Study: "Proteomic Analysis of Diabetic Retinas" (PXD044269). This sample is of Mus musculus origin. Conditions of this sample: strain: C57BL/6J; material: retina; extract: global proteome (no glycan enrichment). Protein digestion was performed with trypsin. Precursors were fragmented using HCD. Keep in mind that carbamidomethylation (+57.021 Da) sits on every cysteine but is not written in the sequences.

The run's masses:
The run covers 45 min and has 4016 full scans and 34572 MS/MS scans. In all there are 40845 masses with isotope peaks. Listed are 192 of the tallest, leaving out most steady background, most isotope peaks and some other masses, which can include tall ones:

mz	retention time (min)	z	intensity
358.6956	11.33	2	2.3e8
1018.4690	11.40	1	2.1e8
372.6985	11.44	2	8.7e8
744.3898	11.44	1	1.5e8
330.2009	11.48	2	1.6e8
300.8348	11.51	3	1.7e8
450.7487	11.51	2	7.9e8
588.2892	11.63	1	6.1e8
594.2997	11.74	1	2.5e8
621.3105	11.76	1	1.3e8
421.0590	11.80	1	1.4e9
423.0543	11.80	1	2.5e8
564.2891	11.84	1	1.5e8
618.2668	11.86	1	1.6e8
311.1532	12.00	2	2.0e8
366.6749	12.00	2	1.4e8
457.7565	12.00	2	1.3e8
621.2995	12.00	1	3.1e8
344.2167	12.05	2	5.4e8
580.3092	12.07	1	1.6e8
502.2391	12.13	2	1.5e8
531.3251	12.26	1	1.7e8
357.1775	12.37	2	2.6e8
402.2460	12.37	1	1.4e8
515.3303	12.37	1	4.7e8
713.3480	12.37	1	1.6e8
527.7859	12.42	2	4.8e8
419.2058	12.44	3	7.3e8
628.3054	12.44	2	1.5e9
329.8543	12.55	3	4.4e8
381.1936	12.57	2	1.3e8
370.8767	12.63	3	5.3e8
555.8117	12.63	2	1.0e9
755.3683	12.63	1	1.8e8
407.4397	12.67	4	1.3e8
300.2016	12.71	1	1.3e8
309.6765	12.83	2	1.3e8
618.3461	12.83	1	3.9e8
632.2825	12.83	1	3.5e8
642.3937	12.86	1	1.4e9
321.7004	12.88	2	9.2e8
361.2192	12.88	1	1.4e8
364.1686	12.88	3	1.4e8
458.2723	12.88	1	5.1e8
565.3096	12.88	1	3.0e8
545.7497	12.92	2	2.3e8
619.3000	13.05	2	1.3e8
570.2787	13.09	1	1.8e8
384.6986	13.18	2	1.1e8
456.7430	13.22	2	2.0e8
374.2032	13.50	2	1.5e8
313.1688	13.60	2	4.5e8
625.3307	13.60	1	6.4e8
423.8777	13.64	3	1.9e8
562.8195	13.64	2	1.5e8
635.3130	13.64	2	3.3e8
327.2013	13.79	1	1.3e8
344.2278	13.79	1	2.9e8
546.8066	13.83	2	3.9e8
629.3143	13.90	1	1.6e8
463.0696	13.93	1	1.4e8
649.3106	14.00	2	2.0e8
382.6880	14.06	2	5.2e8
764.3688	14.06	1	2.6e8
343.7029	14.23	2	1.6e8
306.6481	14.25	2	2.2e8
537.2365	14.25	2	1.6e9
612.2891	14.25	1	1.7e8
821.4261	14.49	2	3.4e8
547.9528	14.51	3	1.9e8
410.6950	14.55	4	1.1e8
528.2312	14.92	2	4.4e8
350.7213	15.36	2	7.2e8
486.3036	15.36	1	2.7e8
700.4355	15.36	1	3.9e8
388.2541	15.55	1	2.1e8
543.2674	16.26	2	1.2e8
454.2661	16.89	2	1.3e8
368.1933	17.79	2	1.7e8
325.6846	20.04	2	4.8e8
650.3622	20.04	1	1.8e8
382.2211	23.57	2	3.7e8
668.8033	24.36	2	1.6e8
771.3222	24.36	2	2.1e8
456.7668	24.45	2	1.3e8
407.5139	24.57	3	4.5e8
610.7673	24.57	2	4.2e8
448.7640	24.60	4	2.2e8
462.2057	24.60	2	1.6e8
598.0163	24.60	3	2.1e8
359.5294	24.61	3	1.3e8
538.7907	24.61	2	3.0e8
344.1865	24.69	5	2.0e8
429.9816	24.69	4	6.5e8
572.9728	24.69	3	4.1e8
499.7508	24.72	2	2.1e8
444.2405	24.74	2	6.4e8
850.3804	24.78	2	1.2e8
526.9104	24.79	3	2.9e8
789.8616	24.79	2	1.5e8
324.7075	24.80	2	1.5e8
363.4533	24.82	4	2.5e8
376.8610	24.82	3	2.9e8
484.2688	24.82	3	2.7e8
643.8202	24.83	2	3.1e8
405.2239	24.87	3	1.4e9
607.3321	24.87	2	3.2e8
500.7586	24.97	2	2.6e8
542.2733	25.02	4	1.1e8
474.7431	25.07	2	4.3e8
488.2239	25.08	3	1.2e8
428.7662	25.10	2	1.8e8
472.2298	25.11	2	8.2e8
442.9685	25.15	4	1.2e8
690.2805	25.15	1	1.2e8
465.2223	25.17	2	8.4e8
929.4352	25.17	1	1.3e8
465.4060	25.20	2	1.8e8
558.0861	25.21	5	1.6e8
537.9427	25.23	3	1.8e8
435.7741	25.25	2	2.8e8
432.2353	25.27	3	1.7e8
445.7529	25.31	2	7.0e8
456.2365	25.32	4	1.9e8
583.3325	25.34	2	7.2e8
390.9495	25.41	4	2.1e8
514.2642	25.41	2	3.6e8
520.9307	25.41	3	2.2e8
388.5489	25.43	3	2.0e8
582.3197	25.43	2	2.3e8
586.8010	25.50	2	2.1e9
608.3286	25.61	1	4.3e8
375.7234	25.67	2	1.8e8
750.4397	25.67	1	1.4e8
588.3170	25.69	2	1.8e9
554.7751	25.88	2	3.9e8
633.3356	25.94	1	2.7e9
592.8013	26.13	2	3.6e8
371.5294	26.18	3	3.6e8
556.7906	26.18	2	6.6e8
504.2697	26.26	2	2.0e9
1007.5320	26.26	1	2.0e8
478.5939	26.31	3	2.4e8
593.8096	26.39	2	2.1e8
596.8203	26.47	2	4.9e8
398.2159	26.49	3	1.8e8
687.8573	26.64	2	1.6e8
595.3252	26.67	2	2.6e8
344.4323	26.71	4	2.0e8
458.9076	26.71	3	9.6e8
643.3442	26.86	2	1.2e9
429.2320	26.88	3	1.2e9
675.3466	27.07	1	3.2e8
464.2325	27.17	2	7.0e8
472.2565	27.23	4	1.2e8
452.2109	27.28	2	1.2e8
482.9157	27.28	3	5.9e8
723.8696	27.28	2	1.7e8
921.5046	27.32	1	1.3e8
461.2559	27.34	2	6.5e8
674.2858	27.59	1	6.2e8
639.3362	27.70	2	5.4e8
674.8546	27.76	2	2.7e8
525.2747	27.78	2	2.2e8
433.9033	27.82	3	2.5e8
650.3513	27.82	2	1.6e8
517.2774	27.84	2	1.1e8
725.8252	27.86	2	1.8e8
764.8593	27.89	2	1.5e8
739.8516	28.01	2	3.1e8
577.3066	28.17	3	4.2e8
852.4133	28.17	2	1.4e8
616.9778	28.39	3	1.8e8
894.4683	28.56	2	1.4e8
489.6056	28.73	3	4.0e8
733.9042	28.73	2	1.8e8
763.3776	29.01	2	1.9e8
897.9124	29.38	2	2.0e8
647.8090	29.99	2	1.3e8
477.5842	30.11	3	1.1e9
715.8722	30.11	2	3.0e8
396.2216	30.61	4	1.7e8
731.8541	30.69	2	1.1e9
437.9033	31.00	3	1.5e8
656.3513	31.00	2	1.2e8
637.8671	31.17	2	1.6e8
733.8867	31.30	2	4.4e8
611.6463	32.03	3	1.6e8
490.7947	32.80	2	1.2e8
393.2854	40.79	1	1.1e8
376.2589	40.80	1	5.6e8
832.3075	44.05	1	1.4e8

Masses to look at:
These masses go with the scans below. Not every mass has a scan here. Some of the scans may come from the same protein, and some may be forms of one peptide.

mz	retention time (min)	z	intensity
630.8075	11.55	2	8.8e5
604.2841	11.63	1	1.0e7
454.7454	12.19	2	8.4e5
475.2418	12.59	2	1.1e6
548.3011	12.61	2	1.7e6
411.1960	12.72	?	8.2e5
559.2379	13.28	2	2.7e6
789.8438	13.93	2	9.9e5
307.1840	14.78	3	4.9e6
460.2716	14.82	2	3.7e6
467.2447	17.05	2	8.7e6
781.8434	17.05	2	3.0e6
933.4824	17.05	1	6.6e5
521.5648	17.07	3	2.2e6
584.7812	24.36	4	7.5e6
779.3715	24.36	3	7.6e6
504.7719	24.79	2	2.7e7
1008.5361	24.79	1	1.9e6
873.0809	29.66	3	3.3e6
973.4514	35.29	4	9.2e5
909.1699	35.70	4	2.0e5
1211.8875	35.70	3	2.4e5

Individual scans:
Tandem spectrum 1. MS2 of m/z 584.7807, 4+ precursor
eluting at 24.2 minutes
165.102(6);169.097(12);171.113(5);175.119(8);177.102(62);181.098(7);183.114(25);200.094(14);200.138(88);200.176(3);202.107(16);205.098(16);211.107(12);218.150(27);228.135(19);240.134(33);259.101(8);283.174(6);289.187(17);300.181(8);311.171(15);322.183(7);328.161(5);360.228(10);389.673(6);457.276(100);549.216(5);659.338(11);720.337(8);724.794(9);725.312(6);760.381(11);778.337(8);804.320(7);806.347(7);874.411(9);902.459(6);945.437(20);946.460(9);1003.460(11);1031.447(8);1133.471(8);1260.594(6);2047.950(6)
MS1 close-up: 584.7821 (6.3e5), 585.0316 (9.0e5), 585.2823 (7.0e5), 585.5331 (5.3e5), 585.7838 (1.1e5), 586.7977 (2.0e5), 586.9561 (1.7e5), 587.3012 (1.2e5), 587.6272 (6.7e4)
Annotation: 169.097 int PA; 171.113 int LG; 177.102 int GF-CO; 200.138 a_2; 205.098 int GF; 211.107 b_2-NH3; 218.150 y_2; 228.135 b_2; 240.134 int PAA; 289.187 y_3; 311.171 int PAAA; 360.228 y_4; 457.276 y_5; 659.338 y_7; 760.381 y_8; 874.411 y_10; 1003.460 y_11; 1260.594 y_13; 2047.950 b_21
Best hit: NLGFGGGSEEKKEEGGTSDPAAAK
Probability: 90%

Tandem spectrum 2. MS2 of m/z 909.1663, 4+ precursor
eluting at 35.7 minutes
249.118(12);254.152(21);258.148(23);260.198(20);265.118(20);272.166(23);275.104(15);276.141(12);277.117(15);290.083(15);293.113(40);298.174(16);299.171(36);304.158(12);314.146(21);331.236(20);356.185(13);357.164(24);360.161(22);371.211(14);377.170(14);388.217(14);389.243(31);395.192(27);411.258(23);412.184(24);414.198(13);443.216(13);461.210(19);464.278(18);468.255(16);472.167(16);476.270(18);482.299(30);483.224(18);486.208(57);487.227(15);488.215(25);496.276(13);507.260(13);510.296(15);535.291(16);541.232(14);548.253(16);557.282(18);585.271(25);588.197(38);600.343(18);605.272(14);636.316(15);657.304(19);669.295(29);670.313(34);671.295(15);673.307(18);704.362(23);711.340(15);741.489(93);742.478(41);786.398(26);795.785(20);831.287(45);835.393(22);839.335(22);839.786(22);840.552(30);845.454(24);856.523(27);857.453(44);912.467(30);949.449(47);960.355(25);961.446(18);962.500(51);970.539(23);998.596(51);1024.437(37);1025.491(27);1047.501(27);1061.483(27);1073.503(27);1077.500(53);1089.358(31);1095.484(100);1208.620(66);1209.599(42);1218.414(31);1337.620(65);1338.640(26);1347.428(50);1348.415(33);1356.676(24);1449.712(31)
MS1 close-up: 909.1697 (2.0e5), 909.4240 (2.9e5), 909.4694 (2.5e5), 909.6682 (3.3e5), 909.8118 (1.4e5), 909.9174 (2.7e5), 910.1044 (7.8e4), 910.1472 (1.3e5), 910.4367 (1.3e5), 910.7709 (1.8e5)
Annotation: 260.198 y_2; 476.270 y_4; 588.197 b_5; 795.785 b_13^2; 831.287 b_7; 949.449 y_8; 1089.358 b_9; 1208.620 y_21^2; 1218.414 b_10; 1347.428 b_11
Best hit: M[Oxidation]VD[Dehydrated]EDQDEEEEKDSILGQLQNLQNMDLDTIK
Probability: 15%
Runners-up: M[Oxidation]VDED[Dehydrated]QDEEEEKDSILGQLQNLQNMDLDTIK (15%); M[Oxidation]VDE[Dehydrated]DQDEEEEKDSILGQLQNLQNMDLDTIK (5%); something else (65%)

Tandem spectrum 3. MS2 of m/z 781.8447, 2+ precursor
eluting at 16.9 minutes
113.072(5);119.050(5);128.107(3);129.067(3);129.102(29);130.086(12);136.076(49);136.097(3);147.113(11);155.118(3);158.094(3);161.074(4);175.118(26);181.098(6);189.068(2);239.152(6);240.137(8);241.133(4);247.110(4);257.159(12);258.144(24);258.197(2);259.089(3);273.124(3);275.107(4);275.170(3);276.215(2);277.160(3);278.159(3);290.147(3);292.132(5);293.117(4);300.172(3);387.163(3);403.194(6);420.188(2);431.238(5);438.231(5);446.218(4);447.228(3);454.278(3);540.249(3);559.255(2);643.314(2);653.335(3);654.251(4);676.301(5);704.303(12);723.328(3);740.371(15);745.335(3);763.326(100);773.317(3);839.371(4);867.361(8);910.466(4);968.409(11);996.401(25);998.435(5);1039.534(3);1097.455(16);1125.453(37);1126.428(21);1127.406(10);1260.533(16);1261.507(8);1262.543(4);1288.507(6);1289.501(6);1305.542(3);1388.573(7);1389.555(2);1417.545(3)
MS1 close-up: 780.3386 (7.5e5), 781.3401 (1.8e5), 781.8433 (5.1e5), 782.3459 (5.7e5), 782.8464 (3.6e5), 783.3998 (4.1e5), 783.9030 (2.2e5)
Annotation: 129.102 y_1-H2O; 130.086 y_1-NH3; 136.076 Imm-Y; 147.113 y_1; 161.074 a_2; 189.068 b_2; 257.159 y_2-H2O; 258.144 y_2-NH3; 275.170 y_2; 438.231 y_3; 446.218 b_4; 676.301 a_6; 704.303 b_6; 773.317 precursor-NH3^2; 839.371 a_7; 867.361 b_7; 968.409 a_8; 996.401 b_8; 1097.455 a_9; 1125.453 b_9; 1288.507 b_10; 1289.501 b_10 13C
Best hit: GMTREEYEEYQK
Probability: 99%

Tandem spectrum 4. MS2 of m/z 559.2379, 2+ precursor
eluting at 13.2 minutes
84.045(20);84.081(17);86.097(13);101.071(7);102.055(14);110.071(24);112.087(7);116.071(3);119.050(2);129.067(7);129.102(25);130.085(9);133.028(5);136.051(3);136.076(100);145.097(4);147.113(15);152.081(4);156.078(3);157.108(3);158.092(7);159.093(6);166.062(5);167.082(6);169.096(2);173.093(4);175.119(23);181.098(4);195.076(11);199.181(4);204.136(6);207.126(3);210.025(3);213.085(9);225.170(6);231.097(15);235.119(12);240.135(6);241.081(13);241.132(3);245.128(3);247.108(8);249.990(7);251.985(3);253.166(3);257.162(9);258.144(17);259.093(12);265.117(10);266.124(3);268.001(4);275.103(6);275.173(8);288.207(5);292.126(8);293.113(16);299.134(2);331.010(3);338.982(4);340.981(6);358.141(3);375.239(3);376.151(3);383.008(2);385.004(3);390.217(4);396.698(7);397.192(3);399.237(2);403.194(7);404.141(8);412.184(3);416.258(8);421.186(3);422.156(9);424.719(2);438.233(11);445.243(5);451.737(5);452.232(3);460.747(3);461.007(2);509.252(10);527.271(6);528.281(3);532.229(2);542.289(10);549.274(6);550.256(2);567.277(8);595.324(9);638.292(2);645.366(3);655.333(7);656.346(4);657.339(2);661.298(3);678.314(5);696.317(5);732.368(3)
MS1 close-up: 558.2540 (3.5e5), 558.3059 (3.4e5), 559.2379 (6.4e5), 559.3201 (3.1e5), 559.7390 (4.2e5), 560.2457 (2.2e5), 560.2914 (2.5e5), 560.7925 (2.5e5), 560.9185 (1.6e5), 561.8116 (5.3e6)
Against scan 3, the neutral mass is about 445.21 Da lighter. Shared peaks include that scan's y_1, y_2 and y_3. Shifted by that mass: scan 3's b_6 to 259.093 (b_2 here), b_7 to 422.156 (b_3 here).
Annotation: 84.045 Imm-E-H2O; 84.081 Imm-K-NH3; 101.071 Imm-Q; 102.055 a_1; 129.102 y_1-H2O; 130.085 y_1-NH3; 136.076 Imm-Y; 147.113 y_1; 231.097 a_2; 241.081 b_2-H2O; 257.162 y_2-H2O; 258.144 y_2-NH3; 259.093 b_2; 275.173 y_2; 404.141 b_3-H2O; 421.186 y_6-H2O^2; 422.156 b_3; 438.233 y_3; 549.274 y_4-H2O; 550.256 y_4-NH3; 567.277 y_4; 678.314 y_5-H2O; 696.317 y_5
Best hit: EEYEEYQK
Probability: 99%

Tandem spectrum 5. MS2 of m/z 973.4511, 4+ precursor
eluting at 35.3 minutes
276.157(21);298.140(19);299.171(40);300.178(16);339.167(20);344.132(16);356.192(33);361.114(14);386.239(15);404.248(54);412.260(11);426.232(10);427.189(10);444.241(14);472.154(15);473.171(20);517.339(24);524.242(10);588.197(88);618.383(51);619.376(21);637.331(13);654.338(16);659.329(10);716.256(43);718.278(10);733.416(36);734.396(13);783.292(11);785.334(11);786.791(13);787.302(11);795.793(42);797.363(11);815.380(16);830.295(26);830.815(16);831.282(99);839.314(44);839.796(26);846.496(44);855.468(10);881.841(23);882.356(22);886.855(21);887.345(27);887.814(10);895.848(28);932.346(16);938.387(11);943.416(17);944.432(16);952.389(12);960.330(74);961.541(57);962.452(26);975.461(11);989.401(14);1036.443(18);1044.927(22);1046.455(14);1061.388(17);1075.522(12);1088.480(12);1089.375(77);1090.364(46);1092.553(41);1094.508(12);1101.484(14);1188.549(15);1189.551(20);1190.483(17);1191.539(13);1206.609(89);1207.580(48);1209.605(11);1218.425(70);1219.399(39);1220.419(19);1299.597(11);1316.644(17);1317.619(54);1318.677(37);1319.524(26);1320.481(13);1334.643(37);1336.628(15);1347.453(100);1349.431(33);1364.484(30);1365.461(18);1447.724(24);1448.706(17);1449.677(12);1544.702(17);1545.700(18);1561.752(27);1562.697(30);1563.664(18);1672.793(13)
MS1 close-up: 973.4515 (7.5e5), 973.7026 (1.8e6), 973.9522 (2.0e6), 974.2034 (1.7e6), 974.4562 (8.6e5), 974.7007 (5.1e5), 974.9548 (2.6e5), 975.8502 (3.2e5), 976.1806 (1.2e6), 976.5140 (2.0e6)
Annotation: 276.157 y_2; 299.171 int LGQ; 344.132 b_3; 356.192 int LQN; 386.239 y_3-H2O; 404.248 y_3; 473.171 b_4; 517.339 y_4; 588.197 b_5; 618.383 y_5; 659.329 y_11-NH3^2; 716.256 b_6; 733.416 y_6; 786.791 b_13-H2O^2; 795.793 b_13^2; 830.295 b_14-H2O^2; 831.282 b_7; 839.314 b_14^2; 846.496 y_7; 886.855 b_15-H2O^2; 887.345 b_15-NH3^2; 895.848 b_15^2; 952.389 b_16^2; 960.330 b_8; 1044.927 b_18^2; 1075.522 y_9-NH3; 1089.375 b_9; 1092.553 y_9; 1101.484 b_19^2; 1206.609 y_10; 1218.425 b_10; 1316.644 y_11-H2O; 1317.619 y_11-NH3; 1334.643 y_11; 1347.453 b_11; 1447.724 y_12; 1672.793 y_14-NH3
Best hit: M[Oxidation]VD[Dehydrated]EDQDEEEEKDSILGQLQNLQNMDLDTIKEK
Probability: 60%
Runners-up: M[Oxidation]VDED[Dehydrated]QDEEEEKDSILGQLQNLQNMDLDTIKEK (15%); M[Oxidation]VDE[Dehydrated]DQDEEEEKDSILGQLQNLQNMDLDTIKEK (15%); something else (10%)

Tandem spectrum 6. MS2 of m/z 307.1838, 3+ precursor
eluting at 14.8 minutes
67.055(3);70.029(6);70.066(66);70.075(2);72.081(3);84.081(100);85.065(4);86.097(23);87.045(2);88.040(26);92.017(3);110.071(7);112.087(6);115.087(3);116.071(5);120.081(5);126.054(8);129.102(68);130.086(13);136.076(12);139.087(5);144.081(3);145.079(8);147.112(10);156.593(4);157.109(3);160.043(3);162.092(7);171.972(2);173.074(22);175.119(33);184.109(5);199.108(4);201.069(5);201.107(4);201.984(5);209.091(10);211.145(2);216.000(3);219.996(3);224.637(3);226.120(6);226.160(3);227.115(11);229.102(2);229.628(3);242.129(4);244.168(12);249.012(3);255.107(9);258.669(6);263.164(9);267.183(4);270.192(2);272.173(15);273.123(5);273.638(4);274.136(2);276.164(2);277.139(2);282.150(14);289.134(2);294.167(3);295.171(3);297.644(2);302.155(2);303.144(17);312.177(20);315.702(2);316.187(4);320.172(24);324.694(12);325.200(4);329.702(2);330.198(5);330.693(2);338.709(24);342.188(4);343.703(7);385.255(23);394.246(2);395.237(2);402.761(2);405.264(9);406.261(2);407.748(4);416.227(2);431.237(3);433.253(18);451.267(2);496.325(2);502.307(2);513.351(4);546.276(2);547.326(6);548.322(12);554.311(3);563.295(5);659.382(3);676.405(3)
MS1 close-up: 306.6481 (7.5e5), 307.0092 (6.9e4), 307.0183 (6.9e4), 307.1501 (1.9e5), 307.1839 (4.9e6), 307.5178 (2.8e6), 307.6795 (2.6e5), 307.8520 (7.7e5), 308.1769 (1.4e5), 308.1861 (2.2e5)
Annotation: 70.066 Imm-P; 84.081 Imm-K-NH3; 86.097 Imm-L/I; 88.040 a_1; 112.087 Imm-R-NH3; 129.102 y_1-H2O; 130.086 y_1-NH3; 136.076 Imm-Y; 147.112 y_1; 226.120 b_2-H2O; 244.168 y_2; 273.638 b_4-NH3^2; 282.150 b_4^2; 330.198 y_5-NH3^2; 338.709 y_5^2; 394.246 y_6-NH3^2; 402.761 y_6^2; 433.253 int YRL; 496.325 y_4-NH3; 513.351 y_4; 546.276 b_4-NH3; 563.295 b_4; 659.382 y_5-NH3; 676.405 y_5
Best hit: DKYRLPK
Probability: 99%

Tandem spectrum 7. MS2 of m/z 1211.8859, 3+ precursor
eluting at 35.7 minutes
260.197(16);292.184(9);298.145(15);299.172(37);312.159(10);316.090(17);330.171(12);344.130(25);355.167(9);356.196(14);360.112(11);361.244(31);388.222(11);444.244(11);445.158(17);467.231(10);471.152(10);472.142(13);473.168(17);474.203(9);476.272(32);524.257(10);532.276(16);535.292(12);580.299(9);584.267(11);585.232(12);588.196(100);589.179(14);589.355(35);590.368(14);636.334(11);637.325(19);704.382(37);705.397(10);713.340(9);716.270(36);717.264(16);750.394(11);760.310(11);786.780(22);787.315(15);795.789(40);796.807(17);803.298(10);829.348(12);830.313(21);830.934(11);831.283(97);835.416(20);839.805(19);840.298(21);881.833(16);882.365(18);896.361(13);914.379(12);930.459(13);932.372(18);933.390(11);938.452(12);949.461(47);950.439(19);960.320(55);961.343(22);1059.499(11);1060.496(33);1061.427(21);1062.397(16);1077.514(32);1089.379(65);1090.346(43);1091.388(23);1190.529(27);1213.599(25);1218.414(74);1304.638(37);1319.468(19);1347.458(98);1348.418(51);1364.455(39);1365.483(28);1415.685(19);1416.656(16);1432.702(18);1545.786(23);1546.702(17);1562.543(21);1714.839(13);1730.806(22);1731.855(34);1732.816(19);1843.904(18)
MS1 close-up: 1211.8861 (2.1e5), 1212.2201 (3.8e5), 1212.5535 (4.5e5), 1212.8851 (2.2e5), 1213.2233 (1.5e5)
Annotation: 260.197 y_2; 299.172 int LGQ; 344.130 b_3; 361.244 y_3; 444.244 int KDSI; 473.168 b_4; 474.203 int NMDL; 476.272 y_4; 588.196 b_5; 589.355 y_5; 704.382 y_6; 716.270 b_6; 786.780 b_13-H2O^2; 795.789 b_13^2; 830.313 b_14-H2O^2; 831.283 b_7; 835.416 y_7; 949.461 y_8; 960.320 b_8; 1059.499 y_9-H2O; 1060.496 y_9-NH3; 1077.514 y_9; 1089.379 b_9; 1218.414 b_10; 1304.638 y_11; 1347.458 b_11; 1415.685 y_12-NH3; 1432.702 y_12; 1545.786 y_13
Best hit: M[Oxidation]VD[Dehydrated]EDQDEEEEKDSILGQLQNLQNMDLDTIK
Probability: 70%
Runners-up: M[Oxidation]VDE[Dehydrated]DQDEEEEKDSILGQLQNLQNMDLDTIK (10%); M[Oxidation]VDED[Dehydrated]QDEEEEKDSILGQLQNLQNMDLDTIK (5%); something else (15%)

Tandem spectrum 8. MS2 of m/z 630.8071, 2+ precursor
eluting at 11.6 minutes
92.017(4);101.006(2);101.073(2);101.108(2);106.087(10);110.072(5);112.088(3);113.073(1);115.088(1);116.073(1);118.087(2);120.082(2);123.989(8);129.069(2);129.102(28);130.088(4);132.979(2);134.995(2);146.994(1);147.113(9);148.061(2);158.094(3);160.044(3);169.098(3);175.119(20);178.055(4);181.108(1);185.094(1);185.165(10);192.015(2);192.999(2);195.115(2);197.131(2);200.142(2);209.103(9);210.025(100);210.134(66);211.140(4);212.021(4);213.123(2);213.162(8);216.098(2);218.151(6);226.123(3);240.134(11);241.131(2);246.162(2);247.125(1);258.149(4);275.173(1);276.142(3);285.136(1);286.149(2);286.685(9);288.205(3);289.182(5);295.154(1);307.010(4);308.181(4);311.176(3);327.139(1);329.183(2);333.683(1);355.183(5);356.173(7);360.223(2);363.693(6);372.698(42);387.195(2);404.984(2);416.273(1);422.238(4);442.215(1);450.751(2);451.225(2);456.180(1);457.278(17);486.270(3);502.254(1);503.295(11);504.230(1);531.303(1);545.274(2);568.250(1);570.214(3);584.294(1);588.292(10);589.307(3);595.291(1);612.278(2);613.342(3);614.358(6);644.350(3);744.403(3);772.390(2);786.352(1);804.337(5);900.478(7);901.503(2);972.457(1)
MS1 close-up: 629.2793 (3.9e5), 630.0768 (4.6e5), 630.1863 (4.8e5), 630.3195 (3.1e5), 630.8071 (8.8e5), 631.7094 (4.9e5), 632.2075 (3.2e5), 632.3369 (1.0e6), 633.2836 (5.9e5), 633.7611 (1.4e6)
Compared with scan 1, this peptide measures about 1075.49 Da lighter. The peaks in common include that scan's y_2, y_3, y_4 and y_5.
Annotation: 101.108 a_1; 129.102 y_1-H2O; 130.088 y_1-NH3; 147.113 y_1; 218.151 y_2; 240.134 b_2-H2O; 258.149 b_2; 289.182 y_3; 360.223 y_4; 387.195 b_3; 457.278 y_5; 804.337 b_8
Best hit: KEEGGTSDPAAAK
Probability: 90%

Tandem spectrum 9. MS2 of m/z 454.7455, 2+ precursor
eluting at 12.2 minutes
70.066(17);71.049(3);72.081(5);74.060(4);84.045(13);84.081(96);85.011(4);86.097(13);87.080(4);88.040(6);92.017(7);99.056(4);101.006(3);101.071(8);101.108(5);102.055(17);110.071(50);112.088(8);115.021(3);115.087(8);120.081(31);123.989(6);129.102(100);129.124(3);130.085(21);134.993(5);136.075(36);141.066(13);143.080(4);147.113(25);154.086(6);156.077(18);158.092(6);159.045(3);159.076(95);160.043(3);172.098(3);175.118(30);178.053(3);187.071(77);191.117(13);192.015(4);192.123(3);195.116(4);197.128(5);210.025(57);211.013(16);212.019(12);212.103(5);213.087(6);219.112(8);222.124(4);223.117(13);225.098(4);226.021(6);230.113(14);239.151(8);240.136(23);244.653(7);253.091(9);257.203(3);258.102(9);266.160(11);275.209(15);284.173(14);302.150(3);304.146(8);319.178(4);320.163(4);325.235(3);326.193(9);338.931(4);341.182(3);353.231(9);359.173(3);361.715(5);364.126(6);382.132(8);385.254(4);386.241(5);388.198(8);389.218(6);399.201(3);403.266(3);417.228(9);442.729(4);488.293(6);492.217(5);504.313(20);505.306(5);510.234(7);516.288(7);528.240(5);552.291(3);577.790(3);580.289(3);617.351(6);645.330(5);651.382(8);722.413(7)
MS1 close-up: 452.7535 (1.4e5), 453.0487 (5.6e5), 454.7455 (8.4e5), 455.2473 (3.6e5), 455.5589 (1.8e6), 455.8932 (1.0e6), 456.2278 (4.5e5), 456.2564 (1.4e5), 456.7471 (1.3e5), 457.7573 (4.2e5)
Annotation: 74.060 Imm-T; 84.045 Imm-Q-NH3; 84.081 Imm-K-NH3; 88.040 a_1; 101.071 Imm-Q; 101.108 Imm-K; 120.081 Imm-F; 129.102 y_1-H2O; 130.085 y_1-NH3; 147.113 y_1; 159.076 a_2; 187.071 b_2; 230.113 a_3; 275.209 y_2; 326.193 y_5^2; 361.715 y_6^2; 385.254 y_3-H2O; 386.241 y_3-NH3; 403.266 y_3; 504.313 y_4; 651.382 y_5; 722.413 y_6
Best hit: DAAFTQKK
Probability: 99%
Looks chimeric with: M[Oxidation]RLYEKEDHK (3+), giving 284.173 y_2; 399.201 y_3; 417.228 b_3; 528.240 y_4; 580.289 b_4

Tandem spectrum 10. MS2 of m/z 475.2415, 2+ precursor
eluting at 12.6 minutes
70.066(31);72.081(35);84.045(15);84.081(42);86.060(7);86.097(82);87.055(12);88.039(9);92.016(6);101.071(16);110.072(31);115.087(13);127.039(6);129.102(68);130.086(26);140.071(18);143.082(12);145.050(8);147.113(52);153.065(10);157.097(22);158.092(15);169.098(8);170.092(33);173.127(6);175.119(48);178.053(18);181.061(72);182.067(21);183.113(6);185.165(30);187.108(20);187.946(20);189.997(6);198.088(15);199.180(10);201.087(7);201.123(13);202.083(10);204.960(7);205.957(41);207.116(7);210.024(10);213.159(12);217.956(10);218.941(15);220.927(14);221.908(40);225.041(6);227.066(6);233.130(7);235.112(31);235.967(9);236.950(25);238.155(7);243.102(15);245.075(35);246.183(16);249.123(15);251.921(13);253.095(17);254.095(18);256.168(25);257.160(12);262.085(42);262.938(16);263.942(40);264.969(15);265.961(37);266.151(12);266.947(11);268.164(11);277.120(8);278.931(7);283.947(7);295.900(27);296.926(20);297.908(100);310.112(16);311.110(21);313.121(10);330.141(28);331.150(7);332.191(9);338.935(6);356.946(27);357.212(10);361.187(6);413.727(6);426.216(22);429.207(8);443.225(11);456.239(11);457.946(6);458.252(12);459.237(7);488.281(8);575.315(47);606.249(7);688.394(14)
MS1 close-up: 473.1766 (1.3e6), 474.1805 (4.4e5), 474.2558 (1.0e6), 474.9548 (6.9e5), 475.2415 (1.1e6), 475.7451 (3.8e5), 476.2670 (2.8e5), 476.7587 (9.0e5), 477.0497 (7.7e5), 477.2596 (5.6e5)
Annotation: 72.081 Imm-V; 84.045 Imm-Q-NH3; 84.081 Imm-K-NH3; 86.097 Imm-L/I; 87.055 a_1; 101.071 Imm-Q; 129.102 y_1-H2O; 130.086 y_1-NH3; 147.113 y_1; 198.088 b_2-CH4SO; 246.183 y_2; 262.085 b_2; 357.212 y_3-NH3; 488.281 y_4; 575.315 y_5; 688.394 y_6
Best hit: NM[Oxidation]ISNQVK
Probability: 98%

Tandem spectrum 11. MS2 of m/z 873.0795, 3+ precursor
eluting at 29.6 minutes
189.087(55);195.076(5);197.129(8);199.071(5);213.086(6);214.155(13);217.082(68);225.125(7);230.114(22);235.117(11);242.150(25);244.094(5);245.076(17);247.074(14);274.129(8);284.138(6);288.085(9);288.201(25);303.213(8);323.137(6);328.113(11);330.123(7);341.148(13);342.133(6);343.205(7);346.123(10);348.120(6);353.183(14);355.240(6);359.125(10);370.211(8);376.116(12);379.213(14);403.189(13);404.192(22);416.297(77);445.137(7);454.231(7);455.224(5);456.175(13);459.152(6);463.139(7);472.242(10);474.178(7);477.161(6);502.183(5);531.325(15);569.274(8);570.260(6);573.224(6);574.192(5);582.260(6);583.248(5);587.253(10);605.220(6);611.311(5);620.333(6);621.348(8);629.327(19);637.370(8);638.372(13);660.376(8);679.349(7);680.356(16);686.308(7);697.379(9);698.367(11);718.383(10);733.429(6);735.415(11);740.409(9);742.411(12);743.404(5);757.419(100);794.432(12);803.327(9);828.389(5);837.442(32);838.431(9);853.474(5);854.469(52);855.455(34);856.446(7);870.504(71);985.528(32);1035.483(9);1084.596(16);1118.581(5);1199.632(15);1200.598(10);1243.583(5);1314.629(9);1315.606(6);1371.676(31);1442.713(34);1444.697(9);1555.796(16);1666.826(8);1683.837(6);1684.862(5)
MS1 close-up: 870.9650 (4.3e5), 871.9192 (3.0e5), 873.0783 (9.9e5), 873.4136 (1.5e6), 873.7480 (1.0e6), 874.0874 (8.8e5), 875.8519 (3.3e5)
Annotation: 189.087 a_2; 199.071 b_2-H2O; 214.155 int QI-CO; 217.082 b_2; 230.114 int TQ; 242.150 int QI; 244.094 int AGD; 245.076 int DE; 247.074 int MD; 288.085 int GDD; 303.213 y_2; 328.113 int DET-H2O; 346.123 int DET; 348.120 b_3; 370.211 y_6-H2O^2; 376.116 int EMD; 379.213 y_6^2; 416.297 y_3; 445.137 b_4-H2O; 472.242 int ETQI; 477.161 int MDET; 531.325 y_4; 611.311 int PEDLR; 757.419 y_6; 853.474 y_7-NH3; 870.504 y_7; 985.528 y_8; 1084.596 y_9; 1199.632 y_10; 1371.676 y_12; 1442.713 y_13; 1555.796 y_14; 1666.826 y_15-NH3; 1683.837 y_15
Best hit: SEMDETQIQLAGDDVDLPEDLRK
Probability: 99%

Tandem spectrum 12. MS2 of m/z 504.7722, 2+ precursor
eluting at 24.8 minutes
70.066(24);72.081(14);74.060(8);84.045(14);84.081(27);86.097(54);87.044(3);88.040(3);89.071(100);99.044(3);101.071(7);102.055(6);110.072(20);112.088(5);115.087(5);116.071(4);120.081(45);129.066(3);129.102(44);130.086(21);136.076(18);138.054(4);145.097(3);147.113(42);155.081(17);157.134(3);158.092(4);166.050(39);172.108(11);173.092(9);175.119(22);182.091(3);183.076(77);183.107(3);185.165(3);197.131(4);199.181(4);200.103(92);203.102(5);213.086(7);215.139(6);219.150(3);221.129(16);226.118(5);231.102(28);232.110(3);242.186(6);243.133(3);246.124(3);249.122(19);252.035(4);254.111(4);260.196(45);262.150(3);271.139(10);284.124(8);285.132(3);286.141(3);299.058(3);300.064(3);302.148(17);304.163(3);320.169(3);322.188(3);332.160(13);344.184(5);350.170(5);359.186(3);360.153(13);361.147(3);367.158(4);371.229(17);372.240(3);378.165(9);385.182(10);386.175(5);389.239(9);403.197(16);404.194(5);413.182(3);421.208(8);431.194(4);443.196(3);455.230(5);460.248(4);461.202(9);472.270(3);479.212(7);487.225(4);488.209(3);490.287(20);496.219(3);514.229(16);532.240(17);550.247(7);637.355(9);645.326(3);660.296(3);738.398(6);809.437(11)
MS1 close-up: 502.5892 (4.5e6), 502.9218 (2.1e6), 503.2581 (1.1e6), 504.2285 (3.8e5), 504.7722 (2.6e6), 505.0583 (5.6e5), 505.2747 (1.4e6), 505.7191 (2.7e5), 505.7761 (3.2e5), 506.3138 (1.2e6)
Annotation: 74.060 Imm-T; 84.045 Imm-E-H2O; 84.081 Imm-K-NH3; 86.097 Imm-L/I; 101.071 Imm-Q; 102.055 Imm-E; 120.081 Imm-F; 129.102 y_1-H2O; 130.086 y_1-NH3; 147.113 y_1; 172.108 a_2; 182.091 b_2-H2O; 183.076 b_2-NH3; 200.103 b_2; 242.186 y_2-H2O; 254.111 b_3-NH3; 260.196 y_2; 271.139 b_3; 332.160 int TFT-H2O; 344.184 int TEI; 350.170 int TFT; 360.153 int FTE-H2O; 371.229 y_3-H2O; 378.165 int FTE; 389.239 y_3; 421.208 int ATFT; 460.248 y_8-H2O^2; 479.212 int TFTE; 490.287 y_4; 637.355 y_5; 738.398 y_6; 809.437 y_7
Best hit: AQATFTEIK
Probability: 99%

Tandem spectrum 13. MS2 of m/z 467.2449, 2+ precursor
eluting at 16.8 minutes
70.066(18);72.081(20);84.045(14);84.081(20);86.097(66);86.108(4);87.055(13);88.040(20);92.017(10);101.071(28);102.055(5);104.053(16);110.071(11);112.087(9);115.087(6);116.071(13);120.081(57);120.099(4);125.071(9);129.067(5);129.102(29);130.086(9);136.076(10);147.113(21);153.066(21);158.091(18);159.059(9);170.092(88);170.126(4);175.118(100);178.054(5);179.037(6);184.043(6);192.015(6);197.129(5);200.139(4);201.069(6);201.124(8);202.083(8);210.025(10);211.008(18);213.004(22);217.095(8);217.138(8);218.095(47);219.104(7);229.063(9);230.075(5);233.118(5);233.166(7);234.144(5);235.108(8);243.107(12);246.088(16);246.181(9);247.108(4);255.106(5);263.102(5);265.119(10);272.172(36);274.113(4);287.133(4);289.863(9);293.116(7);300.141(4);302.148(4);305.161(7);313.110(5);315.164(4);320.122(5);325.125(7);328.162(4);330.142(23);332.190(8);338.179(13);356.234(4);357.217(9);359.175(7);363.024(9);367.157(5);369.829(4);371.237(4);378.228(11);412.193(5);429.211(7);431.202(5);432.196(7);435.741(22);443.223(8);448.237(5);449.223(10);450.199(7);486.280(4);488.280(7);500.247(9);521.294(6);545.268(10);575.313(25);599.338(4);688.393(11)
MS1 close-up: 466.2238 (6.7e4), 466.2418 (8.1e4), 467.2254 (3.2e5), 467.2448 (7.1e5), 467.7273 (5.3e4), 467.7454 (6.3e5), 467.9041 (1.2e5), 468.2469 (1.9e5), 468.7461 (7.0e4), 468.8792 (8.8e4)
Against scan 10, this peptide measures about 15.99 Da lighter. The peaks in common include that scan's y_1, y_2, y_4, y_5 and y_6. Shifted by that mass: that scan's b_2 to 246.088.
Annotation: 72.081 Imm-V; 84.045 Imm-Q-NH3; 84.081 Imm-K-NH3; 86.097 Imm-L/I; 87.055 a_1; 101.071 Imm-Q; 104.053 Imm-M; 129.102 y_1-H2O; 130.086 y_1-NH3; 147.113 y_1; 218.095 a_2; 229.063 b_2-NH3; 246.088 b_2; 246.181 y_2; 315.164 int ISN; 330.142 int SNQ; 357.217 y_3-NH3; 359.175 b_3; 429.211 int SNQV; 443.223 int ISNQ; 488.280 y_4; 575.313 y_5; 688.393 y_6
Best hit: NMISNQVK
Probability: 90%

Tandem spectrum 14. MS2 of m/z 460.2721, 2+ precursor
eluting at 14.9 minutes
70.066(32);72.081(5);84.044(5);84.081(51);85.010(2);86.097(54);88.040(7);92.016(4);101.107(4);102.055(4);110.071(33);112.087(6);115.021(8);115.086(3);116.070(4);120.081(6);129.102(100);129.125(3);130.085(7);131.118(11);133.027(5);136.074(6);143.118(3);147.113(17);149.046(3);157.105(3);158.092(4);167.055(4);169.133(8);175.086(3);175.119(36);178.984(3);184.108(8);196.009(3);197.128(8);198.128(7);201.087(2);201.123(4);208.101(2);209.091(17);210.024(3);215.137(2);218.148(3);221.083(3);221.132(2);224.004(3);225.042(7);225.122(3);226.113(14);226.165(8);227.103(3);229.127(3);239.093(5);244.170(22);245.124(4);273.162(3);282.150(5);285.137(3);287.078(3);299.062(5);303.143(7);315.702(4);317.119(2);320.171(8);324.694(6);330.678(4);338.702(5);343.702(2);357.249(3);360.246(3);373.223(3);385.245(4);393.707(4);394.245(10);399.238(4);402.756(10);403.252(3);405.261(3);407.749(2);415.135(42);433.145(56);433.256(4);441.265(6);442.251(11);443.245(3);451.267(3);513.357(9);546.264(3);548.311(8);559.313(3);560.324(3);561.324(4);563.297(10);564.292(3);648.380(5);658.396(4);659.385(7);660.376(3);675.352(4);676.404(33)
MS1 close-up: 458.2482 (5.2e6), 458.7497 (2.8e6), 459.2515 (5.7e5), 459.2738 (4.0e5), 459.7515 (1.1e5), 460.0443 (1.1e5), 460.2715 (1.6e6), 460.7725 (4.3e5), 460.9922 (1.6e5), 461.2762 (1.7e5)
Same neutral mass as scan 6, in a different charge state and at about the same time. Shared peaks include scan 6's b_4, b_4^2, y_1, y_2, y_4, y_5 and y_6^2.
Annotation: 70.066 Imm-P; 84.081 Imm-K-NH3; 86.097 Imm-L/I; 88.040 a_1; 101.107 Imm-K; 112.087 Imm-R-NH3; 129.102 y_1-H2O; 130.085 y_1-NH3; 136.074 Imm-Y; 147.113 y_1; 227.103 b_2-NH3; 244.170 y_2; 282.150 b_4^2; 357.249 y_3; 394.245 y_6-NH3^2; 402.756 y_6^2; 433.256 int YRL; 451.267 precursor-H2O^2; 513.357 y_4; 546.264 b_4-NH3; 563.297 b_4; 659.385 y_5-NH3; 676.404 y_5
Best hit: DKYRLPK
Probability: 98%

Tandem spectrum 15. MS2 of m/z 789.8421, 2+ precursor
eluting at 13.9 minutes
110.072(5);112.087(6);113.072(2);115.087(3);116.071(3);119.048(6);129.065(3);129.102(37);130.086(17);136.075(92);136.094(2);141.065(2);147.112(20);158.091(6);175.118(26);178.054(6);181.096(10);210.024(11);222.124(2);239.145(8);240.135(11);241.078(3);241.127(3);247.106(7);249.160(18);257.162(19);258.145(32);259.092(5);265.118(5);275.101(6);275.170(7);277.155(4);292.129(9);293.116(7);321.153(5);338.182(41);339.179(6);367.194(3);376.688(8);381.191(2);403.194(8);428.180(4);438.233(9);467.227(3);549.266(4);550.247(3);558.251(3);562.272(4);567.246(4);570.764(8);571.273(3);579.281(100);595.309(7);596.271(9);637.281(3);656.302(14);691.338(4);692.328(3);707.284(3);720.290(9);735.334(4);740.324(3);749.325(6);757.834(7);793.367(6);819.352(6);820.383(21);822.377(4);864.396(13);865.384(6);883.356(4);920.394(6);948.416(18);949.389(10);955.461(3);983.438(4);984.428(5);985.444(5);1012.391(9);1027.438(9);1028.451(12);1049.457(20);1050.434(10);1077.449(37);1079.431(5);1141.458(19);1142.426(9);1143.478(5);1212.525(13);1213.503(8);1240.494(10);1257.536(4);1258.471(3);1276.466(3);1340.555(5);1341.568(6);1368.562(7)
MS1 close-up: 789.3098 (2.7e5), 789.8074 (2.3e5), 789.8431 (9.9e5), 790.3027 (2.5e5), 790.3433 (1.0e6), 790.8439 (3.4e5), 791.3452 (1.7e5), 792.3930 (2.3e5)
Against scan 3, this peptide measures about 15.99 Da heavier. The peaks in common include that scan's y_1, y_2 and y_3. Moved by the same mass: scan 3's b_6 to 720.290, b_7 to 883.356, b_8 to 1012.391, b_9 to 1141.458.
Annotation: 112.087 Imm-R-NH3; 129.102 y_1-H2O; 130.086 y_1-NH3; 136.075 Imm-Y; 141.065 b_2-CH4SO; 147.112 y_1; 257.162 y_2-H2O; 258.145 y_2-NH3; 275.170 y_2; 438.233 y_3; 549.266 y_4-H2O; 550.247 y_4-NH3; 637.281 y_9^2; 720.290 b_6; 757.834 precursor-CH4SO^2; 819.352 b_7-CH4SO; 883.356 b_7; 1012.391 b_8; 1077.449 b_9-CH4SO; 1141.458 b_9; 1368.562 b_11-CH4SO
Best hit: GM[Oxidation]TREEYEEYQK
Probability: 99%

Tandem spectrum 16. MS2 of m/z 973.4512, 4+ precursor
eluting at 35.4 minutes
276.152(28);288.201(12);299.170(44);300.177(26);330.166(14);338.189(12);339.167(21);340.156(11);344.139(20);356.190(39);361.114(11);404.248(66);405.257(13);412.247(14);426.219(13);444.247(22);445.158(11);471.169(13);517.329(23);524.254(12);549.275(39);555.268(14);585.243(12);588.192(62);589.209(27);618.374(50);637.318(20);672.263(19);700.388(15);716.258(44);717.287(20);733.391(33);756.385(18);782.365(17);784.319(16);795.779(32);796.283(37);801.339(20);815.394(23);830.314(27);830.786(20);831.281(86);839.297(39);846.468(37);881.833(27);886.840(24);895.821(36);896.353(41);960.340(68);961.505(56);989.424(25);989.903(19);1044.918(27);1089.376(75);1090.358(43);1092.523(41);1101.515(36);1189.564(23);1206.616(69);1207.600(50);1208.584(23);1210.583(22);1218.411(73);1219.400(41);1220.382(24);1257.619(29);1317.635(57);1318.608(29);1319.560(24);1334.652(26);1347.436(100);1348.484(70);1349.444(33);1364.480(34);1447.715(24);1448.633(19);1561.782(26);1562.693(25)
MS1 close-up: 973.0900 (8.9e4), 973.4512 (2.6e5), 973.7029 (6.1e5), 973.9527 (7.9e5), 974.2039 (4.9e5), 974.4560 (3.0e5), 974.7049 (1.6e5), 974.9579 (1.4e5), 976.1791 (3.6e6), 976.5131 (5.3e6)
Annotation: 276.152 y_2; 299.170 int LGQ; 356.190 int LQN; 361.114 int NMD; 404.248 y_3; 517.329 y_4; 588.192 b_5; 618.374 y_5; 716.258 b_6; 733.391 y_6; 795.779 b_13^2; 796.283 b_13^2 13C; 830.314 b_14-H2O^2; 830.786 b_14-NH3^2; 831.281 b_7; 839.297 b_14^2; 886.840 b_15-H2O^2; 960.340 b_8; 961.505 y_8; 1044.918 b_18^2; 1089.376 b_9; 1189.564 y_10-NH3; 1206.616 y_10; 1218.411 b_10; 1317.635 y_11-NH3; 1334.652 y_11; 1347.436 b_11; 1447.715 y_12; 1561.782 y_13
Best hit: M[Oxidation]VD[Dehydrated]EDQDEEEEKDSILGQLQNLQNMDLDTIKEK
Probability: 30%
Runners-up: M[Oxidation]VDED[Dehydrated]QDEEEEKDSILGQLQNLQNMDLDTIKEK (30%); M[Oxidation]VDE[Dehydrated]DQDEEEEKDSILGQLQNLQNMDLDTIKEK (15%); M[Oxidation]VDEDQD[Dehydrated]EEEEKDSILGQLQNLQNMDLDTIKEK (5%); something else (20%)

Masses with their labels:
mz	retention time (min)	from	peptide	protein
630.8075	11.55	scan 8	KEEGGTSDPAAAK	Cplx4
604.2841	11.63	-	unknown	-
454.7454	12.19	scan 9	DAAFTQKK	Cplx4
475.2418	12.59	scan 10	NM[Oxidation]ISNQVK	Cplx4
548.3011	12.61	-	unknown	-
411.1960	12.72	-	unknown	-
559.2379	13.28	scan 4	EEYEEYQK	Cplx4 (or a close relative)
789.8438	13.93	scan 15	GM[Oxidation]TREEYEEYQK	Cplx4
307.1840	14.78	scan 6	DKYRLPK	Cplx4 (or a close relative)
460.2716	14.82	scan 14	DKYRLPK	Cplx4 (or a close relative)
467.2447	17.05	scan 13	NMISNQVK	Cplx4
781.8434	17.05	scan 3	GMTREEYEEYQK	Cplx4
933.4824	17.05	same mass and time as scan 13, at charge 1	NMISNQVK	Cplx4
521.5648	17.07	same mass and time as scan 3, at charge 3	GMTREEYEEYQK	Cplx4
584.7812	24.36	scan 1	NLGFGGGSEEKKEEGGTSDPAAAK	Cplx4
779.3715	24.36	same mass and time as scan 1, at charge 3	NLGFGGGSEEKKEEGGTSDPAAAK	Cplx4
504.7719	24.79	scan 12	AQATFTEIK	Cplx4
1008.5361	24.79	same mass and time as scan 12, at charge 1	AQATFTEIK	Cplx4
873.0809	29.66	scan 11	SEMDETQIQLAGDDVDLPEDLRK	Cplx4
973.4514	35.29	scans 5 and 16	M[Oxidation]VD[Dehydrated]EDQDEEEEKDSILGQLQNLQNMDLDTIKEK (site uncertain)	Cplx4
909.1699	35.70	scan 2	M[Oxidation]VD[Dehydrated]EDQDEEEEKDSILGQLQNLQNMDLDTIK (only a guess)	Cplx4, if the peptide is right
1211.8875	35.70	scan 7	M[Oxidation]VD[Dehydrated]EDQDEEEEKDSILGQLQNLQNMDLDTIK (site uncertain)	Cplx4

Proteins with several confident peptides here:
- Scans 1, 3, 4, 5, 6, 7, 8, 9, 10, 11, 12, 13, 14, 15 and 16: 11 peptides of Complexin-4 (Cplx4, Q80WM3). These scans cover residues 7-50, 60-67 and 79-150 of its 160 residues. 2 of the peptides could also come from a close relative. Scan 2 may belong here too.